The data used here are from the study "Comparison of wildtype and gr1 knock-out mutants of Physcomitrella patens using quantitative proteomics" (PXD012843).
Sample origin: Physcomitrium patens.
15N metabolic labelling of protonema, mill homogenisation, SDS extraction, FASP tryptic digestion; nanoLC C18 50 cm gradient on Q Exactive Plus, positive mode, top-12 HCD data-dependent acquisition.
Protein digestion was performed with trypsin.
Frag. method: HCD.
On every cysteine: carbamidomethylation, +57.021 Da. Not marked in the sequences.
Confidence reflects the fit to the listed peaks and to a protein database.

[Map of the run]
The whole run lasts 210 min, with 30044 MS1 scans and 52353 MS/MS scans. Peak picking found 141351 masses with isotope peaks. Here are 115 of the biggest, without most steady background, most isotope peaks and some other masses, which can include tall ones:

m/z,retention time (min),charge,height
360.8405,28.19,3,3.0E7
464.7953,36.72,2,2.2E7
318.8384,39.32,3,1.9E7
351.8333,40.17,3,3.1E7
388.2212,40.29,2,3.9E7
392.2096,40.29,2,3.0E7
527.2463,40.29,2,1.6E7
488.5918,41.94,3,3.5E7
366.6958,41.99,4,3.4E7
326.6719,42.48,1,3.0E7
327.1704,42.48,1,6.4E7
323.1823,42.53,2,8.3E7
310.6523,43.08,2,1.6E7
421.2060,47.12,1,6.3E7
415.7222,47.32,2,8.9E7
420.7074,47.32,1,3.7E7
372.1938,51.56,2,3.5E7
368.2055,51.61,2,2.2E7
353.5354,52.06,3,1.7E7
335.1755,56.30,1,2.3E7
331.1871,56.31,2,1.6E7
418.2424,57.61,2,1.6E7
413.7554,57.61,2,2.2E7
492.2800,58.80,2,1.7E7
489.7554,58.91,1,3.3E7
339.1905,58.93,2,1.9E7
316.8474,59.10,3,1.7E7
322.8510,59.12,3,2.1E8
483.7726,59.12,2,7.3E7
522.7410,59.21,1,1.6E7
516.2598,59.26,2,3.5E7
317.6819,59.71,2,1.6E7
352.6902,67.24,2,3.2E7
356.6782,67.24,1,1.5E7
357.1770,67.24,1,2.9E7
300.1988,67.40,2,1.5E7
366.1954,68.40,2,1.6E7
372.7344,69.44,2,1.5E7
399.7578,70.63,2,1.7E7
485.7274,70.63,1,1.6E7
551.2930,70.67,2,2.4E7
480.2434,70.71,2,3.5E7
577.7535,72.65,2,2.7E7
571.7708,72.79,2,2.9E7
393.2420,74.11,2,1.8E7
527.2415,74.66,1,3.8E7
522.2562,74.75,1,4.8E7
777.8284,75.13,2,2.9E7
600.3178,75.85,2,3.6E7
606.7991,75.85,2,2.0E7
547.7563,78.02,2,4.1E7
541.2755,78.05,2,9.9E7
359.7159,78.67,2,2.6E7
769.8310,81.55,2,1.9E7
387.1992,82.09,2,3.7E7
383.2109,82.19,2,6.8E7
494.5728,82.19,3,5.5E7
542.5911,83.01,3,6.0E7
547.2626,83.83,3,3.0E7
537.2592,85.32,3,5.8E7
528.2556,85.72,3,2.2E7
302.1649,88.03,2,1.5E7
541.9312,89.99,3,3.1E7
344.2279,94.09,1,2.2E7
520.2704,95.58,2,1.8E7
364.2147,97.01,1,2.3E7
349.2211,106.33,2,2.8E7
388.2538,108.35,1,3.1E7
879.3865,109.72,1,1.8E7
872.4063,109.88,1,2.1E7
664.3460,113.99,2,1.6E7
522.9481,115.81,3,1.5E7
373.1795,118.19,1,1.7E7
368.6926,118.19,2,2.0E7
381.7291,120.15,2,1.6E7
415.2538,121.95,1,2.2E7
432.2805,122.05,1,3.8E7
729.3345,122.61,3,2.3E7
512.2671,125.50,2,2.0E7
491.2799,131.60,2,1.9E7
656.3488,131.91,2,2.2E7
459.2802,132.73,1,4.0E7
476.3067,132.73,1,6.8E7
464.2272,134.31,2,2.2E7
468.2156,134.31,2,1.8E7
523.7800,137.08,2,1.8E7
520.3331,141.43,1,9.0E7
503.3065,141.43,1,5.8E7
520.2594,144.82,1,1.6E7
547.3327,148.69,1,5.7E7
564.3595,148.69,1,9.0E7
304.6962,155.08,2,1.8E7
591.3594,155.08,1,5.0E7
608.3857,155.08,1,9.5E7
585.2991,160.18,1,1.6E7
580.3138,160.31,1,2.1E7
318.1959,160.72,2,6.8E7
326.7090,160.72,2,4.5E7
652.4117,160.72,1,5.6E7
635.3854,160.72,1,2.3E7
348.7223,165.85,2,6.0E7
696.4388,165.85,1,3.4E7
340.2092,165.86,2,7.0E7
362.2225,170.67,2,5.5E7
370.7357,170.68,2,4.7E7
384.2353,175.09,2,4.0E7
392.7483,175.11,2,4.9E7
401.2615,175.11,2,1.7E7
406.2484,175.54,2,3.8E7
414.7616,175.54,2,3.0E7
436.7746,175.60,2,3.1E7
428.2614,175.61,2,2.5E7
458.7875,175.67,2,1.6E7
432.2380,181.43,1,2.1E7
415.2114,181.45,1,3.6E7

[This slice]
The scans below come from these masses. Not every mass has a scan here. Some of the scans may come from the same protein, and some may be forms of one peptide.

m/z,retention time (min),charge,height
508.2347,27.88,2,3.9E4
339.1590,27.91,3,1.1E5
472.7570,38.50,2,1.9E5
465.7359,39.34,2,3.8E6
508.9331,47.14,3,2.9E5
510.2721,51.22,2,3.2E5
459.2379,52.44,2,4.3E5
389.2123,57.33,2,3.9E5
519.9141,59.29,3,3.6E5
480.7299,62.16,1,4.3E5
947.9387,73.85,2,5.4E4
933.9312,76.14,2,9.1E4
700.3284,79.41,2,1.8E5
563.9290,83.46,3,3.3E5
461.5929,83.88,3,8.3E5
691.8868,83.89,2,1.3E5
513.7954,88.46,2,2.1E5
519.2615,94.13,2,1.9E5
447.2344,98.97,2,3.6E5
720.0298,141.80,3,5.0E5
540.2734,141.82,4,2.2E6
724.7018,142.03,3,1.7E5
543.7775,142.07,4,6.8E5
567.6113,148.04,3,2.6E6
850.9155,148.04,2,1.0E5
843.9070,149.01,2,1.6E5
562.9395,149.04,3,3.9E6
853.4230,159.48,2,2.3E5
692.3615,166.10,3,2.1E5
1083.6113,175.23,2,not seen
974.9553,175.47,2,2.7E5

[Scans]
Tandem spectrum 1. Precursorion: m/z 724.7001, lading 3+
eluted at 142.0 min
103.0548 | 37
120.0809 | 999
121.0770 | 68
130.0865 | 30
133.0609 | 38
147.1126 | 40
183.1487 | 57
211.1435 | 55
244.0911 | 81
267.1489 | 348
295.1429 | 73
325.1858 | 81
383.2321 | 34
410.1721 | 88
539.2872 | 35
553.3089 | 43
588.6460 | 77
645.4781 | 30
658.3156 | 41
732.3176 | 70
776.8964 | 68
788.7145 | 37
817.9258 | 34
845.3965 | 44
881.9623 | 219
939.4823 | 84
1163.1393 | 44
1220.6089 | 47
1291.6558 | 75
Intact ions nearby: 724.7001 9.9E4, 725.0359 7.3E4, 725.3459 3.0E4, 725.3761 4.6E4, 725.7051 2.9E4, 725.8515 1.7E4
Sequence: FFDPLNFADTEEKKETLK
Conf.: very likely, 90%
Competing matches: none
Protein: Chlorophyll a-b binding protein, chloroplastic (LOC112281442, A9U3M1)
What each peak is:
120.0809 → Imm-F
267.1489 → a2
881.9623 → y15 2+
410.1721 → b3
939.4823 → y16 2+
325.1858 → int PLN
1291.6558 → y11
295.1429 → b2
776.8964 → y13 2+
183.1487 → int PL-CO
211.1435 → int PL
553.3089 → y9 2+
658.3156 → int PLNFAD
147.1126 → y1
130.0865 → y1-NH3

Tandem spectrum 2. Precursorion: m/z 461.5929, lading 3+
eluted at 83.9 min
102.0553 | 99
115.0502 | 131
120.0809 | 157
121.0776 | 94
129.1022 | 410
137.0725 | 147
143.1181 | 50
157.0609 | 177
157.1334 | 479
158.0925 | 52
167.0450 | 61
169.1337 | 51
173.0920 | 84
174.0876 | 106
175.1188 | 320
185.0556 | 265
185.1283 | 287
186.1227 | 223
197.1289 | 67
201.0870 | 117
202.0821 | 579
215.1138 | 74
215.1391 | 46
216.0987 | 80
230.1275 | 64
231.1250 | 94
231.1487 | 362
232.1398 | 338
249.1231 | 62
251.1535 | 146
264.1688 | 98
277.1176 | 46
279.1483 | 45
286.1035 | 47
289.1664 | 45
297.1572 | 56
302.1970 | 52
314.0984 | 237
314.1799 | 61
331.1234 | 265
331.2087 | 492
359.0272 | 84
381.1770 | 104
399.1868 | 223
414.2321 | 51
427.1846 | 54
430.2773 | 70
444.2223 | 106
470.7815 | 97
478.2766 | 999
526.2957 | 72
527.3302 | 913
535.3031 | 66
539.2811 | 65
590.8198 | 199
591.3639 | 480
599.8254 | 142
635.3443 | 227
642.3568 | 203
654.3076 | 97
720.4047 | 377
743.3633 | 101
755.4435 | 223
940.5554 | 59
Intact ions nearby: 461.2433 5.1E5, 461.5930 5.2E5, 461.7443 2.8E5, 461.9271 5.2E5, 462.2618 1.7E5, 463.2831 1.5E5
Sequence: LAEEGKLDPVVGR
Conf.: near certain, 99%
Competing matches: none
Protein: Clp R domain-containing protein (LOC112293422, A0A2K1J932)
What each peak is:
527.3302 → y5
331.2087 → y3
157.1334 → a2
232.1398 → y2
175.1188 → y1
185.1283 → b2
635.3443 → y12 2+
755.4435 → y7
642.3568 → y6
590.8198 → y11-H2O 2+
599.8254 → y11 2+
102.0553 → Imm-E
264.1688 → y5 2+
470.7815 → y9 2+
215.1138 → y2-NH3
526.2957 → y10-H2O 2+
430.2773 → y4
535.3031 → y10 2+
314.1799 → y3-NH3
940.5554 → y9
158.0925 → y1-NH3
414.2321 → int GKLD
Likely also present: SNELFVGR, charge 2, m/z 461.24; its peaks: b2 202.0821, b3 331.1234, y4 478.2766, y5 591.3639, y6 720.4047

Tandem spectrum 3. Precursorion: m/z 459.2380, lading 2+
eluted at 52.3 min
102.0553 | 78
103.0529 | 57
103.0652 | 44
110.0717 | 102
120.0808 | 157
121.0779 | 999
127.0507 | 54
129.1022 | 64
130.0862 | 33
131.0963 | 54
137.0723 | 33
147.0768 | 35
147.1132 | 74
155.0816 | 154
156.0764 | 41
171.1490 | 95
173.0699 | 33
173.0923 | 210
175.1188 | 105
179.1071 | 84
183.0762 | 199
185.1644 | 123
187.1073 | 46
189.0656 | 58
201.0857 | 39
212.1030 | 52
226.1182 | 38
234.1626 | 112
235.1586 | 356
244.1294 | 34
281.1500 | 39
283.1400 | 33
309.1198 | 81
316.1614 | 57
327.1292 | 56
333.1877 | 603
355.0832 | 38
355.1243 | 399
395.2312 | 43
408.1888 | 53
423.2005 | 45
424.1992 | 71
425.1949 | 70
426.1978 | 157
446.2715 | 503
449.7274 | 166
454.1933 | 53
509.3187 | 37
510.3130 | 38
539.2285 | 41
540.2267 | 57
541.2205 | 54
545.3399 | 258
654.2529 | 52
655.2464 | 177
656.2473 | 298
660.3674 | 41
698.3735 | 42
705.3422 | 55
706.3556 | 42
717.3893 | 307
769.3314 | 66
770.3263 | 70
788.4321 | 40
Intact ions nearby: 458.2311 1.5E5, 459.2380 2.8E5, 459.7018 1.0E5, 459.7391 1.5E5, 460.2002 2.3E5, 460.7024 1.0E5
Sequence: EAGDVIGTR
Conf.: near certain, 99%
Competing matches: none
Protein: Chlorophyll a-b binding protein, chloroplastic (LOC112281442, A9U3M1)
What each peak is:
333.1877 → y3
446.2715 → y4
355.1243 → b4-H2O
717.3893 → y7
545.3399 → y5
173.0923 → a2
183.0762 → b2-H2O
175.1188 → y1
102.0553 → a1
316.1614 → y3-NH3
454.1933 → b5-H2O
660.3674 → y6
788.4321 → y8
201.0857 → b2

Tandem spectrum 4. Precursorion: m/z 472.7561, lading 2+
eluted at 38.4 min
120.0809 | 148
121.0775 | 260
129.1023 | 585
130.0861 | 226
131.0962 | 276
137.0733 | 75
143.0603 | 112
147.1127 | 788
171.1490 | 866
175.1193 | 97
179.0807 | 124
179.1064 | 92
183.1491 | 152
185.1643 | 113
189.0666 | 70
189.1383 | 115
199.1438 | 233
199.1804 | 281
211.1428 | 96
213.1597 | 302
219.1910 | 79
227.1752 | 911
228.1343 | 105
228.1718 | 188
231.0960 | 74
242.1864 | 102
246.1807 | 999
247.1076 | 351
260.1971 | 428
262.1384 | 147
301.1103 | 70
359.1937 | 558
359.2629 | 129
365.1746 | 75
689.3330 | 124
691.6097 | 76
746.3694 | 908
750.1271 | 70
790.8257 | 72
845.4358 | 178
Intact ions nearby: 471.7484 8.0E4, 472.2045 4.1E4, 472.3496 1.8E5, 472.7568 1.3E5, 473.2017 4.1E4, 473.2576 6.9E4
Sequence: VVGQDEAVK
Conf.: near certain, 99%
Competing matches: none
Protein: a variant or close relative of Clp R domain-containing protein (LOC112293422, A0A2K1J932)
What each peak is:
246.1807 → y2
746.3694 → y7
171.1490 → a2
147.1127 → y1
129.1023 → y1-H2O
199.1438 → b2
130.0861 → y1-NH3
228.1718 → a3
845.4358 → y8
365.1746 → y7-NH3 2+

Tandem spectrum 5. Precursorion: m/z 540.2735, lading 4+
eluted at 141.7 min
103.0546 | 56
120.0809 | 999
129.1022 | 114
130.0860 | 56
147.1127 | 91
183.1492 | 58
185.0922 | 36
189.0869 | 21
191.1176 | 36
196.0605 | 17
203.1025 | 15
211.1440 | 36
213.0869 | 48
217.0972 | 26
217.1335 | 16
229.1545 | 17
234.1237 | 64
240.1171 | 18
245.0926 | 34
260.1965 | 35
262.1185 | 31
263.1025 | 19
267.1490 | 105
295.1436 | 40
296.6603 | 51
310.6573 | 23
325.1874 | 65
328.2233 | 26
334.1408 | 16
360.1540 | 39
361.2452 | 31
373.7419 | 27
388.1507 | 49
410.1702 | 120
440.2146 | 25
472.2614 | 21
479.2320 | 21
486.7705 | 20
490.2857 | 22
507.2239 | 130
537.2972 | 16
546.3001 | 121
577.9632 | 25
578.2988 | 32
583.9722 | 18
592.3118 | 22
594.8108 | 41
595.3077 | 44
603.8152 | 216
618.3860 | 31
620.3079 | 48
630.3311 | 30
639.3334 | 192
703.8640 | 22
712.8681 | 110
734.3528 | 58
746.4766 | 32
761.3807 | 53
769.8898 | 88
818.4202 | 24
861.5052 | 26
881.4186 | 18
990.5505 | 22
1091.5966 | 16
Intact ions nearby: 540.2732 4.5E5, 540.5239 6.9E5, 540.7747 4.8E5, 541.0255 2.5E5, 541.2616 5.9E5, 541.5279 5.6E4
Sequence: FFDPLNFADTEDKKETLK
Conf.: near certain, 99%
Competing matches: none
Protein: a variant or close relative of Chlorophyll a-b binding protein, chloroplastic (LOC112281442, A9U3M1)
What each peak is:
120.0809 → Imm-F
603.8152 → y10 2+
639.3334 → y11 2+
507.2239 → b4
546.3001 → y9 2+
410.1702 → b3
129.1022 → y1-H2O
712.8681 → y12 2+
267.1490 → a2
147.1127 → y1
769.8898 → y13 2+
325.1874 → int PLN
234.1237 → int NF-CO
734.3528 → b6
183.1492 → int PL-CO
130.0860 → y1-NH3
761.3807 → y13-NH3 2+
620.3079 → b5
213.0869 → int DP
595.3077 → y10-H2O 2+ 13C
594.8108 → y10-H2O 2+
295.1436 → b2
360.1540 → int FDP
211.1440 → int PL
185.0922 → int DP-CO
260.1965 → y2
746.4766 → y6
262.1185 → int NF
361.2452 → y3
618.3860 → y5
630.3311 → y11-H2O 2+
373.7419 → y6 2+
861.5052 → y7
440.2146 → int DPLN
990.5505 → y8
490.2857 → y4
592.3118 → a5
703.8640 → y12-H2O 2+
479.2320 → a4
486.7705 → y8-H2O 2+
263.1025 → int FD
881.4186 → b7
334.1408 → int FAD
1091.5966 → y9
537.2972 → y9-H2O 2+

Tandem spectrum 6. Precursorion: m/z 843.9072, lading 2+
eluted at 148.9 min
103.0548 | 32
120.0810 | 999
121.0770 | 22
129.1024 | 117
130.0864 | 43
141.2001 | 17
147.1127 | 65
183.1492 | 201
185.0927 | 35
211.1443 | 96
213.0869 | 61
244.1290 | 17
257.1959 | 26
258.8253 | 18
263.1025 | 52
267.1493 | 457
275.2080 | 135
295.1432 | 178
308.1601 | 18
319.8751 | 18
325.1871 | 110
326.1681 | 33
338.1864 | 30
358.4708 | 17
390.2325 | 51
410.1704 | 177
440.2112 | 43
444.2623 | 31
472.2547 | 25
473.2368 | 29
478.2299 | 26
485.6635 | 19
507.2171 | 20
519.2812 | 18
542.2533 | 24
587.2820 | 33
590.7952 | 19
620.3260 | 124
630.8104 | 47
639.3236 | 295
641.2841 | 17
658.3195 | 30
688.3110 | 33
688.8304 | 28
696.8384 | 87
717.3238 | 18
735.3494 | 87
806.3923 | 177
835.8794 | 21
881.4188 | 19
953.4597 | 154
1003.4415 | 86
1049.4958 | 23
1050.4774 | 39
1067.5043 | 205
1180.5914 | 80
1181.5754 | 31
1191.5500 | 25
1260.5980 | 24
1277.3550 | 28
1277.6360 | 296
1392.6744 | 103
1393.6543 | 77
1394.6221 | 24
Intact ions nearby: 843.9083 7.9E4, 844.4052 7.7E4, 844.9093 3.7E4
Compared with scan 5, the neutral mass is about 471.27 Da lighter. Shared peaks include scan 5's b2, b3, b4, b7 and y1. Moved by the same mass: scan 5's y6 to 275.2080 (y2 here), y7 to 390.2325 (y3 here), y8 to 519.2812 (y4 here), y9 to 620.3260 (y5 here).
Sequence: FFDPLNFADTEDKK
Conf.: near certain, 99%
Competing matches: none
Protein: a variant or close relative of Chlorophyll a-b binding protein, chloroplastic (LOC112281442, A9U3M1)
What each peak is:
120.0810 → Imm-F
267.1493 → a2
1277.6360 → y11
639.3236 → y11 2+
1067.5043 → b9
183.1492 → int PL-CO
295.1432 → b2
410.1704 → b3
806.3923 → y7
953.4597 → y8
275.2080 → y2
620.3260 → y5
129.1024 → y1-H2O
325.1871 → int PLN
1392.6744 → y12
211.1443 → int PL
735.3494 → y6
696.8384 → y12 2+
1180.5914 → y10
147.1127 → y1
213.0869 → int DP
263.1025 → int FD
390.2325 → y3
630.8104 → y11-NH3 2+
440.2112 → int DPLN
130.0864 → y1-NH3
1050.4774 → b9-NH3
185.0927 → int DP-CO
688.3110 → y12-NH3 2+
658.3195 → int PLNFAD
473.2368 → int FDPL
257.1959 → y2-H2O
472.2547 → int PLNF
1260.5980 → y11-NH3
1049.4958 → y9-H2O
507.2171 → b4
590.7952 → y10 2+
881.4188 → b7
519.2812 → y4
717.3238 → b6-NH3
244.1290 → int DK

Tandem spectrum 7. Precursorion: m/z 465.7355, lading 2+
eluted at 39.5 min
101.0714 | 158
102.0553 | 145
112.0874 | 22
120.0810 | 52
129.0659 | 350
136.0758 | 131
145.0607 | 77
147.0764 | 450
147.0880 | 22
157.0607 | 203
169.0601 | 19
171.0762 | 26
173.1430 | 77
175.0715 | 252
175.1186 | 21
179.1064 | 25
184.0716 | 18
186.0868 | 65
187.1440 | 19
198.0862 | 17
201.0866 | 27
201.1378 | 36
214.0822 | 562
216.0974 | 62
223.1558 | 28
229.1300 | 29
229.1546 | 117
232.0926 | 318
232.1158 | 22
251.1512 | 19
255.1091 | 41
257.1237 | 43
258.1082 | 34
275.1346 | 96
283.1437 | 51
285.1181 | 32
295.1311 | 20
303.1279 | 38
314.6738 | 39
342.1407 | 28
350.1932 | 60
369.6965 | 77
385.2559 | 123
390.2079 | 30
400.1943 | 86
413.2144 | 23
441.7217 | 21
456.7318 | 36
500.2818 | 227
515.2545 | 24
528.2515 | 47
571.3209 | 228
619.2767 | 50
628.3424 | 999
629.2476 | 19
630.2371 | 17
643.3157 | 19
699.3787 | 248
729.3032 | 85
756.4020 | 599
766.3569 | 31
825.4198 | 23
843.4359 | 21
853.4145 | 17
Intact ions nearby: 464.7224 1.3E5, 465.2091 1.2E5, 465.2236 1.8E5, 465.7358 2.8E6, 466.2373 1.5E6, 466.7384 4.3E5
Sequence: SSGAGADRPL
Conf.: near certain, 99%
Competing matches: none
Protein: Chlorophyll a-b binding protein, chloroplastic (LOC112281442, A9U3M1)
What each peak is:
628.3424 → y6
756.4020 → y8
214.0822 → b3-H2O
147.0764 → a2
129.0659 → int GA
232.0926 → b3
175.0715 → b2
699.3787 → y7
571.3209 → y5
500.2818 → y4
157.0607 → b2-H2O
101.0714 → int GA-CO
385.2559 → y3
229.1546 → y2
275.1346 → a4
400.1943 → int GADR
145.0607 → int SG
369.6965 → y8-H2O 2+
186.0868 → int GAG
216.0974 → int SGA
350.1932 → y7 2+
257.1237 → int GAGA
314.6738 → y6 2+
303.1279 → b4
456.7318 → p-H2O 2+
285.1181 → b4-H2O
342.1407 → b5-H2O
413.2144 → y9-H2O 2+
825.4198 → y9-H2O
112.0874 → Imm-R-NH3
843.4359 → y9
198.0862 → int SGA-H2O

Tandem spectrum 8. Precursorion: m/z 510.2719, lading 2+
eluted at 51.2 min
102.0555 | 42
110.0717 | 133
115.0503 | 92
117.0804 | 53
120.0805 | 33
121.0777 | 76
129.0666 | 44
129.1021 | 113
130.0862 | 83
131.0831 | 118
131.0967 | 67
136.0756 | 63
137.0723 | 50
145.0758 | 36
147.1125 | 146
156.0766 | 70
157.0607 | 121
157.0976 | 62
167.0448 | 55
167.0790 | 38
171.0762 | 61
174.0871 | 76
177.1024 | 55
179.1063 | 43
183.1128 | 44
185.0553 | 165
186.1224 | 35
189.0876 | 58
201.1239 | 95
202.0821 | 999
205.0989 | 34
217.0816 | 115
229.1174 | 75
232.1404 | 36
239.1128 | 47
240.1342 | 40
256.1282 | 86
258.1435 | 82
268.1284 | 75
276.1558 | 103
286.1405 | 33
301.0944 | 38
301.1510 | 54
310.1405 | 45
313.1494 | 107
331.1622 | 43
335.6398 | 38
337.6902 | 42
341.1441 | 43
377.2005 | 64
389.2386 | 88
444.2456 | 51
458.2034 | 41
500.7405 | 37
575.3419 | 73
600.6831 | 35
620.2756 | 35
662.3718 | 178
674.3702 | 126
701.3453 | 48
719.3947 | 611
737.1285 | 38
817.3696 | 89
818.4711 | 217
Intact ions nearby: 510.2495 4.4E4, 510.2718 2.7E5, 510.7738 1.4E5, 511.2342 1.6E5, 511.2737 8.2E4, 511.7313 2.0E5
Sequence: SNVGSSVIEK
Conf.: near certain, 99%
Competing matches: none
Protein: Clp R domain-containing protein (LOC112293422, A0A2K1J932)
What each peak is:
202.0821 → b2
719.3947 → y7
818.4711 → y8
662.3718 → y6
185.0553 → b2-NH3
147.1125 → y1
129.1021 → y1-H2O
276.1558 → y2
389.2386 → y3
130.0862 → y1-NH3
258.1435 → y2-H2O
174.0871 → a2
575.3419 → y5
157.0976 → int VG
301.1510 → b3
331.1622 → int VGSS
341.1441 → b4-NH3
102.0555 → Imm-E

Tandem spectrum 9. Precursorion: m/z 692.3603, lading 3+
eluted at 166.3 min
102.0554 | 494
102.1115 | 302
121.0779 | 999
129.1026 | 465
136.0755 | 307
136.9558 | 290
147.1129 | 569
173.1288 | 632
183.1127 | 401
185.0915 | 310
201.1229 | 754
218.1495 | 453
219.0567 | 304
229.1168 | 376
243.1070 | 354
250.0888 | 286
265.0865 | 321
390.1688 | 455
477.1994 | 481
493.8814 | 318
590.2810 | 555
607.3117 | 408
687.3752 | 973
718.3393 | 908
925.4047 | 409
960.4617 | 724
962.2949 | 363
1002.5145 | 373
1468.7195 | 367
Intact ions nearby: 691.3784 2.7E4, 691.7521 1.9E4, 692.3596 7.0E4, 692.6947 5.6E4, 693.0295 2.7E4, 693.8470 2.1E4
Sequence: SPEYLQIELDSLNQNLAK
Conf.: near certain, 99%
Competing matches: none
Protein: Chlorophyll a-b binding protein, chloroplastic (LOC112281442, A9U3M1)
What each peak is:
687.3752 → y6
718.3393 → b6
201.1229 → y2-NH3
960.4617 → b8
147.1129 → y1
590.2810 → b5
102.0554 → Imm-E
477.1994 → b4
129.1026 → y1-H2O
218.1495 → y2
229.1168 → int LD
1002.5145 → y9
243.1070 → int NQ
185.0915 → b2
136.0755 → Imm-Y

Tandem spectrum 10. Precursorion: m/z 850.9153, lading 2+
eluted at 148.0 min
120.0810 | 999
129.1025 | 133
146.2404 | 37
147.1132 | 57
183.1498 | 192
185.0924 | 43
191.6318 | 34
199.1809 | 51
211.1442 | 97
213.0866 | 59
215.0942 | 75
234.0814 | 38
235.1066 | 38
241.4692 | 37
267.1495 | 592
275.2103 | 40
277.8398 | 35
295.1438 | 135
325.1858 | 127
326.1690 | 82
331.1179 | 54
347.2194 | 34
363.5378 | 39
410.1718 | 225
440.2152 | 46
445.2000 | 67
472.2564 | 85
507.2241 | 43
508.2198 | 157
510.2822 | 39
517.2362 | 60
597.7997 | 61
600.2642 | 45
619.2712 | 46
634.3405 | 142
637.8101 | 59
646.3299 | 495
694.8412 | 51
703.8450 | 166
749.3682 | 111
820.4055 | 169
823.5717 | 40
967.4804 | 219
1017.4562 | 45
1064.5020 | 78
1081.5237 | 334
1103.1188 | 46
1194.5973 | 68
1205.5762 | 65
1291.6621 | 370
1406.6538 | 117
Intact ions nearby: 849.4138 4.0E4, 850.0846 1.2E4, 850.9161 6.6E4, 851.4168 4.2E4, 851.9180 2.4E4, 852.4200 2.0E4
Compared with scan 1, the neutral mass is about 471.26 Da lighter. Recurring here: scan 1's b2, b3 and y1. Shifted by that mass, divided by the ion's charge: scan 1's y11 to 820.4055 (y7 here), y15 2+ to 646.3299 (y11 2+ here), y16 2+ to 703.8450 (y12 2+ here).
Sequence: FFDPLNFADTEEKK
Conf.: near certain, 99%
Competing matches: none
Protein: Chlorophyll a-b binding protein, chloroplastic (LOC112281442, A9U3M1)
What each peak is:
120.0810 → Imm-F
267.1495 → a2
646.3299 → y11 2+
1291.6621 → y11
1081.5237 → y9
410.1718 → b3
967.4804 → y8
183.1498 → int PL-CO
820.4055 → y7
703.8450 → y12 2+
634.3405 → y5
295.1438 → b2
129.1025 → y1-H2O
325.1858 → int PLN
749.3682 → y6
211.1442 → int PL
472.2564 → int PLNF
326.1690 → int DPL
1064.5020 → y9-NH3
1194.5973 → y10
597.7997 → y10 2+
213.0866 → int DP
637.8101 → y11-NH3 2+
147.1132 → y1
694.8412 → y12-H2O 2+
440.2152 → int DPLN
185.0924 → int DP-CO
507.2241 → b4
275.2103 → y2

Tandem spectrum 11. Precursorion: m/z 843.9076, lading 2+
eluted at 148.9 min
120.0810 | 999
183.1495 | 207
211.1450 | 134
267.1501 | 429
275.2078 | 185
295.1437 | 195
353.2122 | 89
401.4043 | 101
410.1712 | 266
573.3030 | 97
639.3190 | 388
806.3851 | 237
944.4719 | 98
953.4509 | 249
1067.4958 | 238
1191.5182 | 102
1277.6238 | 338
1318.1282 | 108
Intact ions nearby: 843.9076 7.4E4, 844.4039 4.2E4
The same precursor as scan 6 and at about the same time. Recurring here: scan 6's b2, b3, b9, y2, y7, y8, y11 and y11 2+.
Sequence: FFDPLNFADTEDKK
Conf.: very likely, 90%
Competing matches: none
Protein: a variant or close relative of Chlorophyll a-b binding protein, chloroplastic (LOC112281442, A9U3M1)
What each peak is:
120.0810 → Imm-F
267.1501 → a2
639.3190 → y11 2+
1277.6238 → y11
410.1712 → b3
953.4509 → y8
1067.4958 → b9
806.3851 → y7
183.1495 → int PL-CO
295.1437 → b2
275.2078 → y2
211.1450 → int PL

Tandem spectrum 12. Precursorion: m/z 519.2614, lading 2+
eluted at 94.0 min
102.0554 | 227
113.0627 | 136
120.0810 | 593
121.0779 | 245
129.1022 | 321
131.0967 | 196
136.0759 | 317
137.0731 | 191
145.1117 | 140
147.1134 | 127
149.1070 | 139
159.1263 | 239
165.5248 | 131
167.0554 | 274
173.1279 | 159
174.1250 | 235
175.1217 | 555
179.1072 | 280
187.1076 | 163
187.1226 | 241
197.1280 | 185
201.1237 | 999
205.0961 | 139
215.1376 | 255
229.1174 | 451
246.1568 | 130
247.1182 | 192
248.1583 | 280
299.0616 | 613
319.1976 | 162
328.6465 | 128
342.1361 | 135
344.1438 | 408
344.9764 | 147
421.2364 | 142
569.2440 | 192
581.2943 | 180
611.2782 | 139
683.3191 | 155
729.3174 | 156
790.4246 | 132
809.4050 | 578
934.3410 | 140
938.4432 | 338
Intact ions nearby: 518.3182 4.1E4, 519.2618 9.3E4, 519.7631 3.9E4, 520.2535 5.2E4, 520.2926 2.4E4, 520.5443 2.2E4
Sequence: VEDIDFATK
Conf.: near certain, 99%
Competing matches: none
Protein: Chalcone-flavonone isomerase family protein (LOC112277939, A9T3E4)
What each peak is:
201.1237 → a2
120.0810 → Imm-F
809.4050 → y7
229.1174 → b2
344.1438 → b3
938.4432 → y8
129.1022 → y1-H2O
248.1583 → y2
102.0554 → Imm-E
581.2943 → y5
319.1976 → y3
147.1134 → y1

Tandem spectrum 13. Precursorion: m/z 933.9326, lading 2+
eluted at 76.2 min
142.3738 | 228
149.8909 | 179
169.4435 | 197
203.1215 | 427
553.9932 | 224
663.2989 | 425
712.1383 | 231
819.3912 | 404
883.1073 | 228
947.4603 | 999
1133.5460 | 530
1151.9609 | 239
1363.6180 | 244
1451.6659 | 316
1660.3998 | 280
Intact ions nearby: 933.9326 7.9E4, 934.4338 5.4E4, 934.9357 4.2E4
Sequence: MVGESTESVGAGVGGGSSGNK
Conf.: very likely, 90%
Competing matches: none
Protein: a variant or close relative of Clp R domain-containing protein (LOC112293422, A0A2K1J932)
What each peak is:
947.4603 → y12
1133.5460 → y14
203.1215 → a2
663.2989 → y8
819.3912 → y10
1363.6180 → y16

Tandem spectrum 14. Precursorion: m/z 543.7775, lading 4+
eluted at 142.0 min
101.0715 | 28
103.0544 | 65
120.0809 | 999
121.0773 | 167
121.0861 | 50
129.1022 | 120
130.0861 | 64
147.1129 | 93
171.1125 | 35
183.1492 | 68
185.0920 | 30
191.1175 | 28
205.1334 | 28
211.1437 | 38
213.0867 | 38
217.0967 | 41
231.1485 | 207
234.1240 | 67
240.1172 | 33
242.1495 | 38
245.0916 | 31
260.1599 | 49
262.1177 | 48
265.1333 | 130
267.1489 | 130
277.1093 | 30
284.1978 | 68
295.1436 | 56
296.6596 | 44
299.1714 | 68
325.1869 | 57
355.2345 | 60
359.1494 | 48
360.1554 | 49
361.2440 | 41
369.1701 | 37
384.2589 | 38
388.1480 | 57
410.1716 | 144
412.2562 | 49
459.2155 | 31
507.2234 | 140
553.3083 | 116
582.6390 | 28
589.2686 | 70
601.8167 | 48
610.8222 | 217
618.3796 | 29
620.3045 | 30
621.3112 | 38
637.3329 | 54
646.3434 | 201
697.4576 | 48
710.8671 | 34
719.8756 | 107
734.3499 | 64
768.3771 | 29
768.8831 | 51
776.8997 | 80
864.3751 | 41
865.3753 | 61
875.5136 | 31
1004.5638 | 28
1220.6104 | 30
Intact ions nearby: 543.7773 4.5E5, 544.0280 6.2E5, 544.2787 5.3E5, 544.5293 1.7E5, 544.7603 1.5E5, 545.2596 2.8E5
Same neutral mass as scan 1, at another charge and at about the same time. Recurring here: that scan's b2, b3, y1, y9 2+ and y13 2+.
Sequence: FFDPLNFADTEEKKETLK
Conf.: near certain, 99%
Competing matches: none
Protein: Chlorophyll a-b binding protein, chloroplastic (LOC112281442, A9U3M1)
What each peak is:
120.0809 → Imm-F
610.8222 → y10 2+
646.3434 → y11 2+
410.1716 → b3
507.2234 → b4
267.1489 → a2
129.1022 → y1-H2O
553.3083 → y9 2+
719.8756 → y12 2+
147.1129 → y1
776.8997 → y13 2+
183.1492 → int PL-CO
234.1240 → int NF-CO
734.3499 → b6
130.0861 → y1-NH3
325.1869 → int PLN
295.1436 → b2
637.3329 → y11-H2O 2+
768.8831 → y13-NH3 2+ 13C
121.0861 → Imm-F 13C
360.1554 → int FDP
601.8167 → y10-H2O 2+
262.1177 → int NF
361.2440 → y3
211.1437 → int PL
213.0867 → int DP
710.8671 → y12-H2O 2+
875.5136 → y7
620.3045 → b5
185.0920 → int DP-CO
768.3771 → y13-NH3 2+
618.3796 → y5
1004.5638 → y8

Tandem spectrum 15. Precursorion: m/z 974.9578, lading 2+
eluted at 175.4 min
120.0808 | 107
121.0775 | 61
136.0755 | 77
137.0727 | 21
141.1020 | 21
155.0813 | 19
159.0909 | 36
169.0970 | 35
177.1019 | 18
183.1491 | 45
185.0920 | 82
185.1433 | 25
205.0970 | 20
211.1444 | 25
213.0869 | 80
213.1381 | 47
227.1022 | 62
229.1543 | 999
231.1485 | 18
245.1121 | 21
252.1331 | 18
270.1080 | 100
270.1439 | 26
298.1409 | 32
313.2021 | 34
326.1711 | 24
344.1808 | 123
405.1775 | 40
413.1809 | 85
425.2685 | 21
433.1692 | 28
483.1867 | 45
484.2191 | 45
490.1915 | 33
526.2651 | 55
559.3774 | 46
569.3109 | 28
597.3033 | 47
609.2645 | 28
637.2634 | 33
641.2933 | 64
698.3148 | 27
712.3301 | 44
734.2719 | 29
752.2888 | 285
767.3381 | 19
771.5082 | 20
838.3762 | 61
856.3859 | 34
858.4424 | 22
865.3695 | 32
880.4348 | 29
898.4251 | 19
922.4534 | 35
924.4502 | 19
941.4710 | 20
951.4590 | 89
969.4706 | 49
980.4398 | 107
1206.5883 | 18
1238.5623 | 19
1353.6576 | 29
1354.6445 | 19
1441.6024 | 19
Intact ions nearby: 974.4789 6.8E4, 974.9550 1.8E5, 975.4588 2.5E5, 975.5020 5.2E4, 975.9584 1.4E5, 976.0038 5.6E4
Sequence: APEWLDGSLPGDYGFDPL
Conf.: near certain, 99%
Competing matches: none
Protein: Chlorophyll a-b binding protein, chloroplastic (LOC112281442, A9U3M1)
What each peak is:
229.1543 → y2
344.1808 → y3
120.0808 → Imm-F
980.4398 → y9
270.1080 → int PGD
951.4590 → b9-H2O
413.1809 → int PEW
185.0920 → int DP-CO
213.0869 → int DP
136.0755 → Imm-Y
641.2933 → int PEWLD
227.1022 → int PE
838.3762 → b8-H2O
526.2651 → int PEWL
969.4706 → b9
597.3033 → b5
483.1867 → int DYGF
484.2191 → b4
712.3301 → b6
159.0909 → Imm-W
169.0970 → b2
856.3859 → b8
490.1915 → int PGDYG
637.2634 → int PGDYGF
298.1409 → b3
865.3695 → y8-H2O
569.3109 → a5
433.1692 → int PGDY
698.3148 → int PEWLDG
270.1439 → a3
211.1444 → y2-H2O
326.1711 → y3-H2O
141.1020 → a2
205.0970 → int GF
941.4710 → a9
155.0813 → int PG
1238.5623 → b12
177.1019 → int GF-CO

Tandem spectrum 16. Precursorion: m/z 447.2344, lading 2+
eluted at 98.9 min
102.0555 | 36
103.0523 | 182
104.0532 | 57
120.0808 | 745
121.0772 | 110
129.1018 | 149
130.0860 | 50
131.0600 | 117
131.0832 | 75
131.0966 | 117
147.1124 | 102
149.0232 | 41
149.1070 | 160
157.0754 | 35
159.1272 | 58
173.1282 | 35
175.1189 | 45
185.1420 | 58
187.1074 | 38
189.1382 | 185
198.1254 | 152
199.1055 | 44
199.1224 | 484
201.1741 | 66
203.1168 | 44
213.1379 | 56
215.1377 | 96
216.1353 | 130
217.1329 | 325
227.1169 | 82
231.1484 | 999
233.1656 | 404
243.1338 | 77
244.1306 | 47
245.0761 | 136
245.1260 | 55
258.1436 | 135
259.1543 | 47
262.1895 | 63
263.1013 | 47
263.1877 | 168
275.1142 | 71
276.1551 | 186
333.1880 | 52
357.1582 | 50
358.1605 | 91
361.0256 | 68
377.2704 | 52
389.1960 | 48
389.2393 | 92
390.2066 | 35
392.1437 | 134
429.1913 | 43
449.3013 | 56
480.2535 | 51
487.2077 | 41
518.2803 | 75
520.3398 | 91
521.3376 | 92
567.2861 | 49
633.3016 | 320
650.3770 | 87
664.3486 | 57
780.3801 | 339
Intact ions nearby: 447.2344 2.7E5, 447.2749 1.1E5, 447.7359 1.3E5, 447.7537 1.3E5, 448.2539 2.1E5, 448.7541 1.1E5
Sequence: LFDEIEK
Conf.: near certain, 98%
Competing matches: none
Protein: Clp R domain-containing protein (LOC112293422, A0A2K1J932)
What each peak is:
120.0808 → Imm-F
233.1656 → a2
780.3801 → y6
633.3016 → y5
276.1551 → y2
129.1018 → y1-H2O
258.1436 → y2-H2O
392.1437 → int FDE
147.1124 → y1
389.2393 → y3
358.1605 → int DEI
518.2803 → y4
130.0860 → y1-NH3
102.0555 → Imm-E

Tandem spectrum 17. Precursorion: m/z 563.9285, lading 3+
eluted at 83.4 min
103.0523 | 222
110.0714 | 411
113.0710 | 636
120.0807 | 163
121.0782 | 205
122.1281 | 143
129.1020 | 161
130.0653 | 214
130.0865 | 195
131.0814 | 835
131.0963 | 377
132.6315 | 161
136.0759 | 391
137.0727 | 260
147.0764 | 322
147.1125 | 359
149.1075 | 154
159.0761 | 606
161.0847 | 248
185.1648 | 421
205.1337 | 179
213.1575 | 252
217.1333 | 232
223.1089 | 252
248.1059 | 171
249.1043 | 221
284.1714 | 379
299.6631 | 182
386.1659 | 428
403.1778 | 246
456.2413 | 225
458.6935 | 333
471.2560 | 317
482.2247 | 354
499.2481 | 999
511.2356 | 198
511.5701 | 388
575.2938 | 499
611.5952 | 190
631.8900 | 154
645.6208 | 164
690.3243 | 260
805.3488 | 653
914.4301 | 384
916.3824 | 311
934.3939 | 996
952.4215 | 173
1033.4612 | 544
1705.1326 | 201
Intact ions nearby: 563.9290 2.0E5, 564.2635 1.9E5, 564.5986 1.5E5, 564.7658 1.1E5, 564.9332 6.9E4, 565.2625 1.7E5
Sequence: GTPSSNLVEDDSGFHK
Conf.: near certain, 99%
Competing matches: none
Protein: Chalcone-flavonone isomerase family protein (LOC112277939, A9T3E4)
What each peak is:
499.2481 → int PSSNL
934.3939 → y8
131.0814 → a2
805.3488 → y7
159.0761 → b2
1033.4612 → y9
575.2938 → y5
386.1659 → int PSSN
110.0714 → Imm-H
284.1714 → y2
147.1125 → y1
458.6935 → y8-H2O 2+
916.3824 → y8-H2O
690.3243 → y6
403.1778 → y7 2+
511.2356 → y14 3+
130.0865 → y1-NH3
120.0807 → Imm-F
129.1020 → y1-H2O

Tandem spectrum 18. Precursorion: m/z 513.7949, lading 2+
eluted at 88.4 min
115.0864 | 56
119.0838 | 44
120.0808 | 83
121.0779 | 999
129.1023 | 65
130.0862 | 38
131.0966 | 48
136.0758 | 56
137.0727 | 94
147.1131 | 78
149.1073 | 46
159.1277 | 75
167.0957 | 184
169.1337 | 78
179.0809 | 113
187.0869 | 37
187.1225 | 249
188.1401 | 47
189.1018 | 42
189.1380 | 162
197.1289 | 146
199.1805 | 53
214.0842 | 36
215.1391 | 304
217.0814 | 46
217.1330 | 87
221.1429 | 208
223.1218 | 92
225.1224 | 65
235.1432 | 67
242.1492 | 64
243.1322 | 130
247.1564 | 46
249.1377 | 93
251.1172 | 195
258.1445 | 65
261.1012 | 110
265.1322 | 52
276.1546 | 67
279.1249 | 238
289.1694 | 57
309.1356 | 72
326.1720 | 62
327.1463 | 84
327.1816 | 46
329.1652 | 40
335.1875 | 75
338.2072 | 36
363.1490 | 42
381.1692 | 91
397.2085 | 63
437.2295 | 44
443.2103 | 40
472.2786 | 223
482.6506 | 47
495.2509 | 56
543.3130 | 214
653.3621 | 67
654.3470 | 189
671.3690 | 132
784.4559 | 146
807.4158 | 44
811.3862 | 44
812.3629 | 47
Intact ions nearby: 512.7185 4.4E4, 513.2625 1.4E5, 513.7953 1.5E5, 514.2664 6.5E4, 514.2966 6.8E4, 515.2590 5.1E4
Sequence: ELIQAPVEK
Conf.: near certain, 99%
Competing matches: none
Protein: Chalcone-flavonone isomerase family protein (LOC112277939, A9T3E4)
What each peak is:
215.1391 → a2
472.2786 → y4
543.3130 → y5
654.3470 → y6-NH3
784.4559 → y7
671.3690 → y6
243.1322 → b2
147.1131 → y1
276.1546 → y2
653.3621 → y6-H2O
129.1023 → y1-H2O
258.1445 → y2-H2O
225.1224 → b2-H2O
397.2085 → int APVE
326.1720 → int PVE
327.1816 → y6-H2O 2+
130.0862 → y1-NH3
338.2072 → b3-H2O

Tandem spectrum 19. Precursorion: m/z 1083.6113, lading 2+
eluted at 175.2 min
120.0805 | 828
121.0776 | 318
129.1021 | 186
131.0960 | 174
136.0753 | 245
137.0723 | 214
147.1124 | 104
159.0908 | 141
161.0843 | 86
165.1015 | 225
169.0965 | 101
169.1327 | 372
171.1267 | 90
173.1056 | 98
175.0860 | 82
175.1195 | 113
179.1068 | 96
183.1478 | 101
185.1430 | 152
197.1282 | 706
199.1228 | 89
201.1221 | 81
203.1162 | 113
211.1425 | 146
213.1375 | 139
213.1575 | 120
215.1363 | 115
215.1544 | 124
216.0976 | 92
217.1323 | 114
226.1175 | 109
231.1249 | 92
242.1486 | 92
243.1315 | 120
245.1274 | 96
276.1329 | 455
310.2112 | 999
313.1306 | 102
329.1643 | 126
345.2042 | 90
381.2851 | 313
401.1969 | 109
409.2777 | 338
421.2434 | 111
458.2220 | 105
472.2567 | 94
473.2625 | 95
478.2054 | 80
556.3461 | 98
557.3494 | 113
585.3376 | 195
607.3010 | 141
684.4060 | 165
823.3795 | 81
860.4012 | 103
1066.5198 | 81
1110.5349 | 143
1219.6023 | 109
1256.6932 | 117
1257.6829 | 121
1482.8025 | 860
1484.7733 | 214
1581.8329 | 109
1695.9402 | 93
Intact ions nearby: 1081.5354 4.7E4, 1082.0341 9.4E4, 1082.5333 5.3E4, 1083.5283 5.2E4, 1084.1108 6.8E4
Sequence: FQPVLVPEPTVDETIQILK
Conf.: likely, 75%
Competing matches: none
Protein: a variant or close relative of Clp R domain-containing protein (LOC112293422, A0A2K1J932), if the peptide is right
What each peak is:
310.2112 → int PVL
1482.8025 → y13
120.0805 → Imm-F
276.1329 → b2
409.2777 → int PVLV
585.3376 → b5
129.1021 → y1-H2O
684.4060 → b6
147.1124 → y1
472.2567 → b4

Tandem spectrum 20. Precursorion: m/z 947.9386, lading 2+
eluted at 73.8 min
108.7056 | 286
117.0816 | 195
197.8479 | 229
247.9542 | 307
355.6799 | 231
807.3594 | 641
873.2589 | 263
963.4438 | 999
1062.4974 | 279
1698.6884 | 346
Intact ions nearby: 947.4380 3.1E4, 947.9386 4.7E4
Sequence: MVGENTEAVGVGGGSGSSGNK selected as M+1
Conf.: toss-up, 60%
Competing matches: none
Protein: a variant or close relative of Clp R domain-containing protein (LOC112293422, A0A2K1J932), if the peptide is right
What each peak is:
963.4438 → y12
807.3594 → y10
1062.4974 → y13

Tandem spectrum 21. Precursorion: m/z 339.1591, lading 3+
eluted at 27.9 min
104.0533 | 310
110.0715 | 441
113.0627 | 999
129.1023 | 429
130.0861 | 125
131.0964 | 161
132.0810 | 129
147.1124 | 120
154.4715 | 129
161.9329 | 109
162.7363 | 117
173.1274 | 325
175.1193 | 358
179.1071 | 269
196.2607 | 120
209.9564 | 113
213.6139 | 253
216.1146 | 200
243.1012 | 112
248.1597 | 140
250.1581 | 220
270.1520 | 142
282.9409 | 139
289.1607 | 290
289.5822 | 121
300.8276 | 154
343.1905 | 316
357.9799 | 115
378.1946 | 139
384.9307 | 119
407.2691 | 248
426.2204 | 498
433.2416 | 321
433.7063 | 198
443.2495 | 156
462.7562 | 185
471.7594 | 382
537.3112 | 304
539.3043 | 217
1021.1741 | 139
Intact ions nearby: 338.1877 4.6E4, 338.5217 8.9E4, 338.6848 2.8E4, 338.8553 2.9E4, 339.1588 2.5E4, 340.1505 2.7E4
Sequence: MEDTLHNR
Conf.: near certain, 99%
Competing matches: none
Protein: Clp R domain-containing protein (LOC112293422, A0A2K1J932)
What each peak is:
426.2204 → y3
110.0715 → Imm-H
175.1193 → y1
104.0533 → Imm-M
289.1607 → y2
213.6139 → y3 2+
539.3043 → y4
433.7063 → y7-H2O 2+
270.1520 → y4 2+
378.1946 → y6 2+

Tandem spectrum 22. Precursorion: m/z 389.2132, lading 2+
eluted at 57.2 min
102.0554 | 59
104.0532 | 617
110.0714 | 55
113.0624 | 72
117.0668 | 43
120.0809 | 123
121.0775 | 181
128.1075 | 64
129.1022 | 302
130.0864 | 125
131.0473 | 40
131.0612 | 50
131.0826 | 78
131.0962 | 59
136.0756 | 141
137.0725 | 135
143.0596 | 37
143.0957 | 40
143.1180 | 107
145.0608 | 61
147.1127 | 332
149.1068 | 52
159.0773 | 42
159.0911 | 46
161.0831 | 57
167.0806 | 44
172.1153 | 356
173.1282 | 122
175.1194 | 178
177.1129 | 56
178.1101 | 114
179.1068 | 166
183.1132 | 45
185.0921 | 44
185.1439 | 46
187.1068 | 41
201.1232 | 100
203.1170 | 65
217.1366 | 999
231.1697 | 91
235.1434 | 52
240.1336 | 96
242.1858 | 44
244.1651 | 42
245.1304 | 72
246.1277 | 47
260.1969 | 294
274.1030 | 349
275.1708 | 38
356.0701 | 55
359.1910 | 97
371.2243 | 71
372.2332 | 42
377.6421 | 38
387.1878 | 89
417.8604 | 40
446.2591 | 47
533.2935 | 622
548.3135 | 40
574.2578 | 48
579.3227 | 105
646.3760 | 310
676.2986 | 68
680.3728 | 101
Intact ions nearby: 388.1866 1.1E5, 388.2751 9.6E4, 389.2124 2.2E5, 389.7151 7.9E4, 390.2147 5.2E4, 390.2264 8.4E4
Sequence: MLSGEIK
Conf.: near certain, 98%
Competing matches: none
Protein: Clp R domain-containing protein (LOC112293422, A0A2K1J932)
What each peak is:
217.1366 → a2
533.2935 → y5
104.0532 → Imm-M
274.1030 → int SGE
147.1127 → y1
646.3760 → y6
129.1022 → y1-H2O
260.1969 → y2
130.0864 → y1-NH3
173.1282 → int LS-CO
201.1232 → int LS
387.1878 → int LSGE
245.1304 → b2
371.2243 → y3-H2O
145.0608 → int SG
102.0554 → Imm-E
446.2591 → y4
183.1132 → int LS-H2O
242.1858 → y2-H2O
117.0668 → int SG-CO

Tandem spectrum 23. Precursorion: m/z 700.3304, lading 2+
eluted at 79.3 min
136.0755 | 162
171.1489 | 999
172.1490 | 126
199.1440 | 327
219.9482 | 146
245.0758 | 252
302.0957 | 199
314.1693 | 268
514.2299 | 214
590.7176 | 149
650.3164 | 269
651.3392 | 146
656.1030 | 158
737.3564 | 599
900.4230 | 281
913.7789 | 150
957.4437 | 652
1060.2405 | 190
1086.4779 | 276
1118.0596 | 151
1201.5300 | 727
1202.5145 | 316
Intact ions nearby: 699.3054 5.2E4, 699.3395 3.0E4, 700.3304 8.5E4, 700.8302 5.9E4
Sequence: VVDEGYSPSYGAR
Conf.: near certain, 99%
Competing matches: none
Protein: Clp R domain-containing protein (LOC112293422, A0A2K1J932)
What each peak is:
171.1489 → a2
1201.5300 → y11
957.4437 → y9
737.3564 → y7
199.1440 → b2
900.4230 → y8
1086.4779 → y10
650.3164 → y6
314.1693 → b3
245.0758 → int DE
302.0957 → int DEG
136.0755 → Imm-Y

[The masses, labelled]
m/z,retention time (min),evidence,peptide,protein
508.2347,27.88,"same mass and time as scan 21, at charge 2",MEDTLHNR,Clp R domain-containing protein (A0A2K1J932)
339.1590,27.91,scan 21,MEDTLHNR,Clp R domain-containing protein (A0A2K1J932)
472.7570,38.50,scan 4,VVGQDEAVK,a variant or close relative of Clp R domain-containing protein (A0A2K1J932)
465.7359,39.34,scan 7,SSGAGADRPL,"Chlorophyll a-b binding protein, chloroplastic (A9U3M1)"
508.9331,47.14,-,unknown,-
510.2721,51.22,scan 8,SNVGSSVIEK,Clp R domain-containing protein (A0A2K1J932)
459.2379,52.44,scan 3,EAGDVIGTR,"Chlorophyll a-b binding protein, chloroplastic (A9U3M1)"
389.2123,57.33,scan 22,MLSGEIK,Clp R domain-containing protein (A0A2K1J932)
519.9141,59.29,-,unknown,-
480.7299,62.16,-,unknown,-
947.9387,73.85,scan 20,MVGENTEAVGVGGGSGSSGNK selected as M+1 (uncertain),"a variant or close relative of Clp R domain-containing protein (A0A2K1J932), if the peptide is right"
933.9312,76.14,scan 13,MVGESTESVGAGVGGGSSGNK,a variant or close relative of Clp R domain-containing protein (A0A2K1J932)
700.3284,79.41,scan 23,VVDEGYSPSYGAR,Clp R domain-containing protein (A0A2K1J932)
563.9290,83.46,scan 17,GTPSSNLVEDDSGFHK,Chalcone-flavonone isomerase family protein (A9T3E4)
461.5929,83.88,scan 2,LAEEGKLDPVVGR,Clp R domain-containing protein (A0A2K1J932)
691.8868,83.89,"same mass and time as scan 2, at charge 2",LAEEGKLDPVVGR,Clp R domain-containing protein (A0A2K1J932)
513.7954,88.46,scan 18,ELIQAPVEK,Chalcone-flavonone isomerase family protein (A9T3E4)
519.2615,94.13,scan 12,VEDIDFATK,Chalcone-flavonone isomerase family protein (A9T3E4)
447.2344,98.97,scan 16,LFDEIEK,Clp R domain-containing protein (A0A2K1J932)
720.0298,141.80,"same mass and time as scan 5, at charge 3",FFDPLNFADTEDKKETLK,"a variant or close relative of Chlorophyll a-b binding protein, chloroplastic (A9U3M1)"
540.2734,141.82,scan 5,FFDPLNFADTEDKKETLK,"a variant or close relative of Chlorophyll a-b binding protein, chloroplastic (A9U3M1)"
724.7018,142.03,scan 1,FFDPLNFADTEEKKETLK,"Chlorophyll a-b binding protein, chloroplastic (A9U3M1)"
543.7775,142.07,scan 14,FFDPLNFADTEEKKETLK,"Chlorophyll a-b binding protein, chloroplastic (A9U3M1)"
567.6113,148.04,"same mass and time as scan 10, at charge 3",FFDPLNFADTEEKK,"Chlorophyll a-b binding protein, chloroplastic (A9U3M1)"
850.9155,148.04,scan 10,FFDPLNFADTEEKK,"Chlorophyll a-b binding protein, chloroplastic (A9U3M1)"
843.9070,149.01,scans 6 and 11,FFDPLNFADTEDKK,"a variant or close relative of Chlorophyll a-b binding protein, chloroplastic (A9U3M1)"
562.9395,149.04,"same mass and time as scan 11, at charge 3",FFDPLNFADTEDKK,"a variant or close relative of Chlorophyll a-b binding protein, chloroplastic (A9U3M1)"
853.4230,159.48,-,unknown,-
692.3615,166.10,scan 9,SPEYLQIELDSLNQNLAK,"Chlorophyll a-b binding protein, chloroplastic (A9U3M1)"
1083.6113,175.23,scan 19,FQPVLVPEPTVDETIQILK (uncertain),"a variant or close relative of Clp R domain-containing protein (A0A2K1J932), if the peptide is right"
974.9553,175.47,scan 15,APEWLDGSLPGDYGFDPL,"Chlorophyll a-b binding protein, chloroplastic (A9U3M1)"

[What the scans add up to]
- Scans 1, 3, 5, 6, 7, 9, 10, 11, 14 and 15: 8 peptides of Chlorophyll a-b binding protein, chloroplastic (LOC112281442, A9U3M1) or of its close relatives.
- Scans 2, 4, 8, 13, 16, 21, 22 and 23: 8 peptides of Clp R domain-containing protein (LOC112293422, A0A2K1J932) or of its close relatives. Scans 19 and 20 may belong here too.
- Scans 12, 17 and 18: 3 peptides of Chalcone-flavonone isomerase family protein (LOC112277939, A9T3E4). These scans cover residues 8-16 and 65-89 of its 209 residues.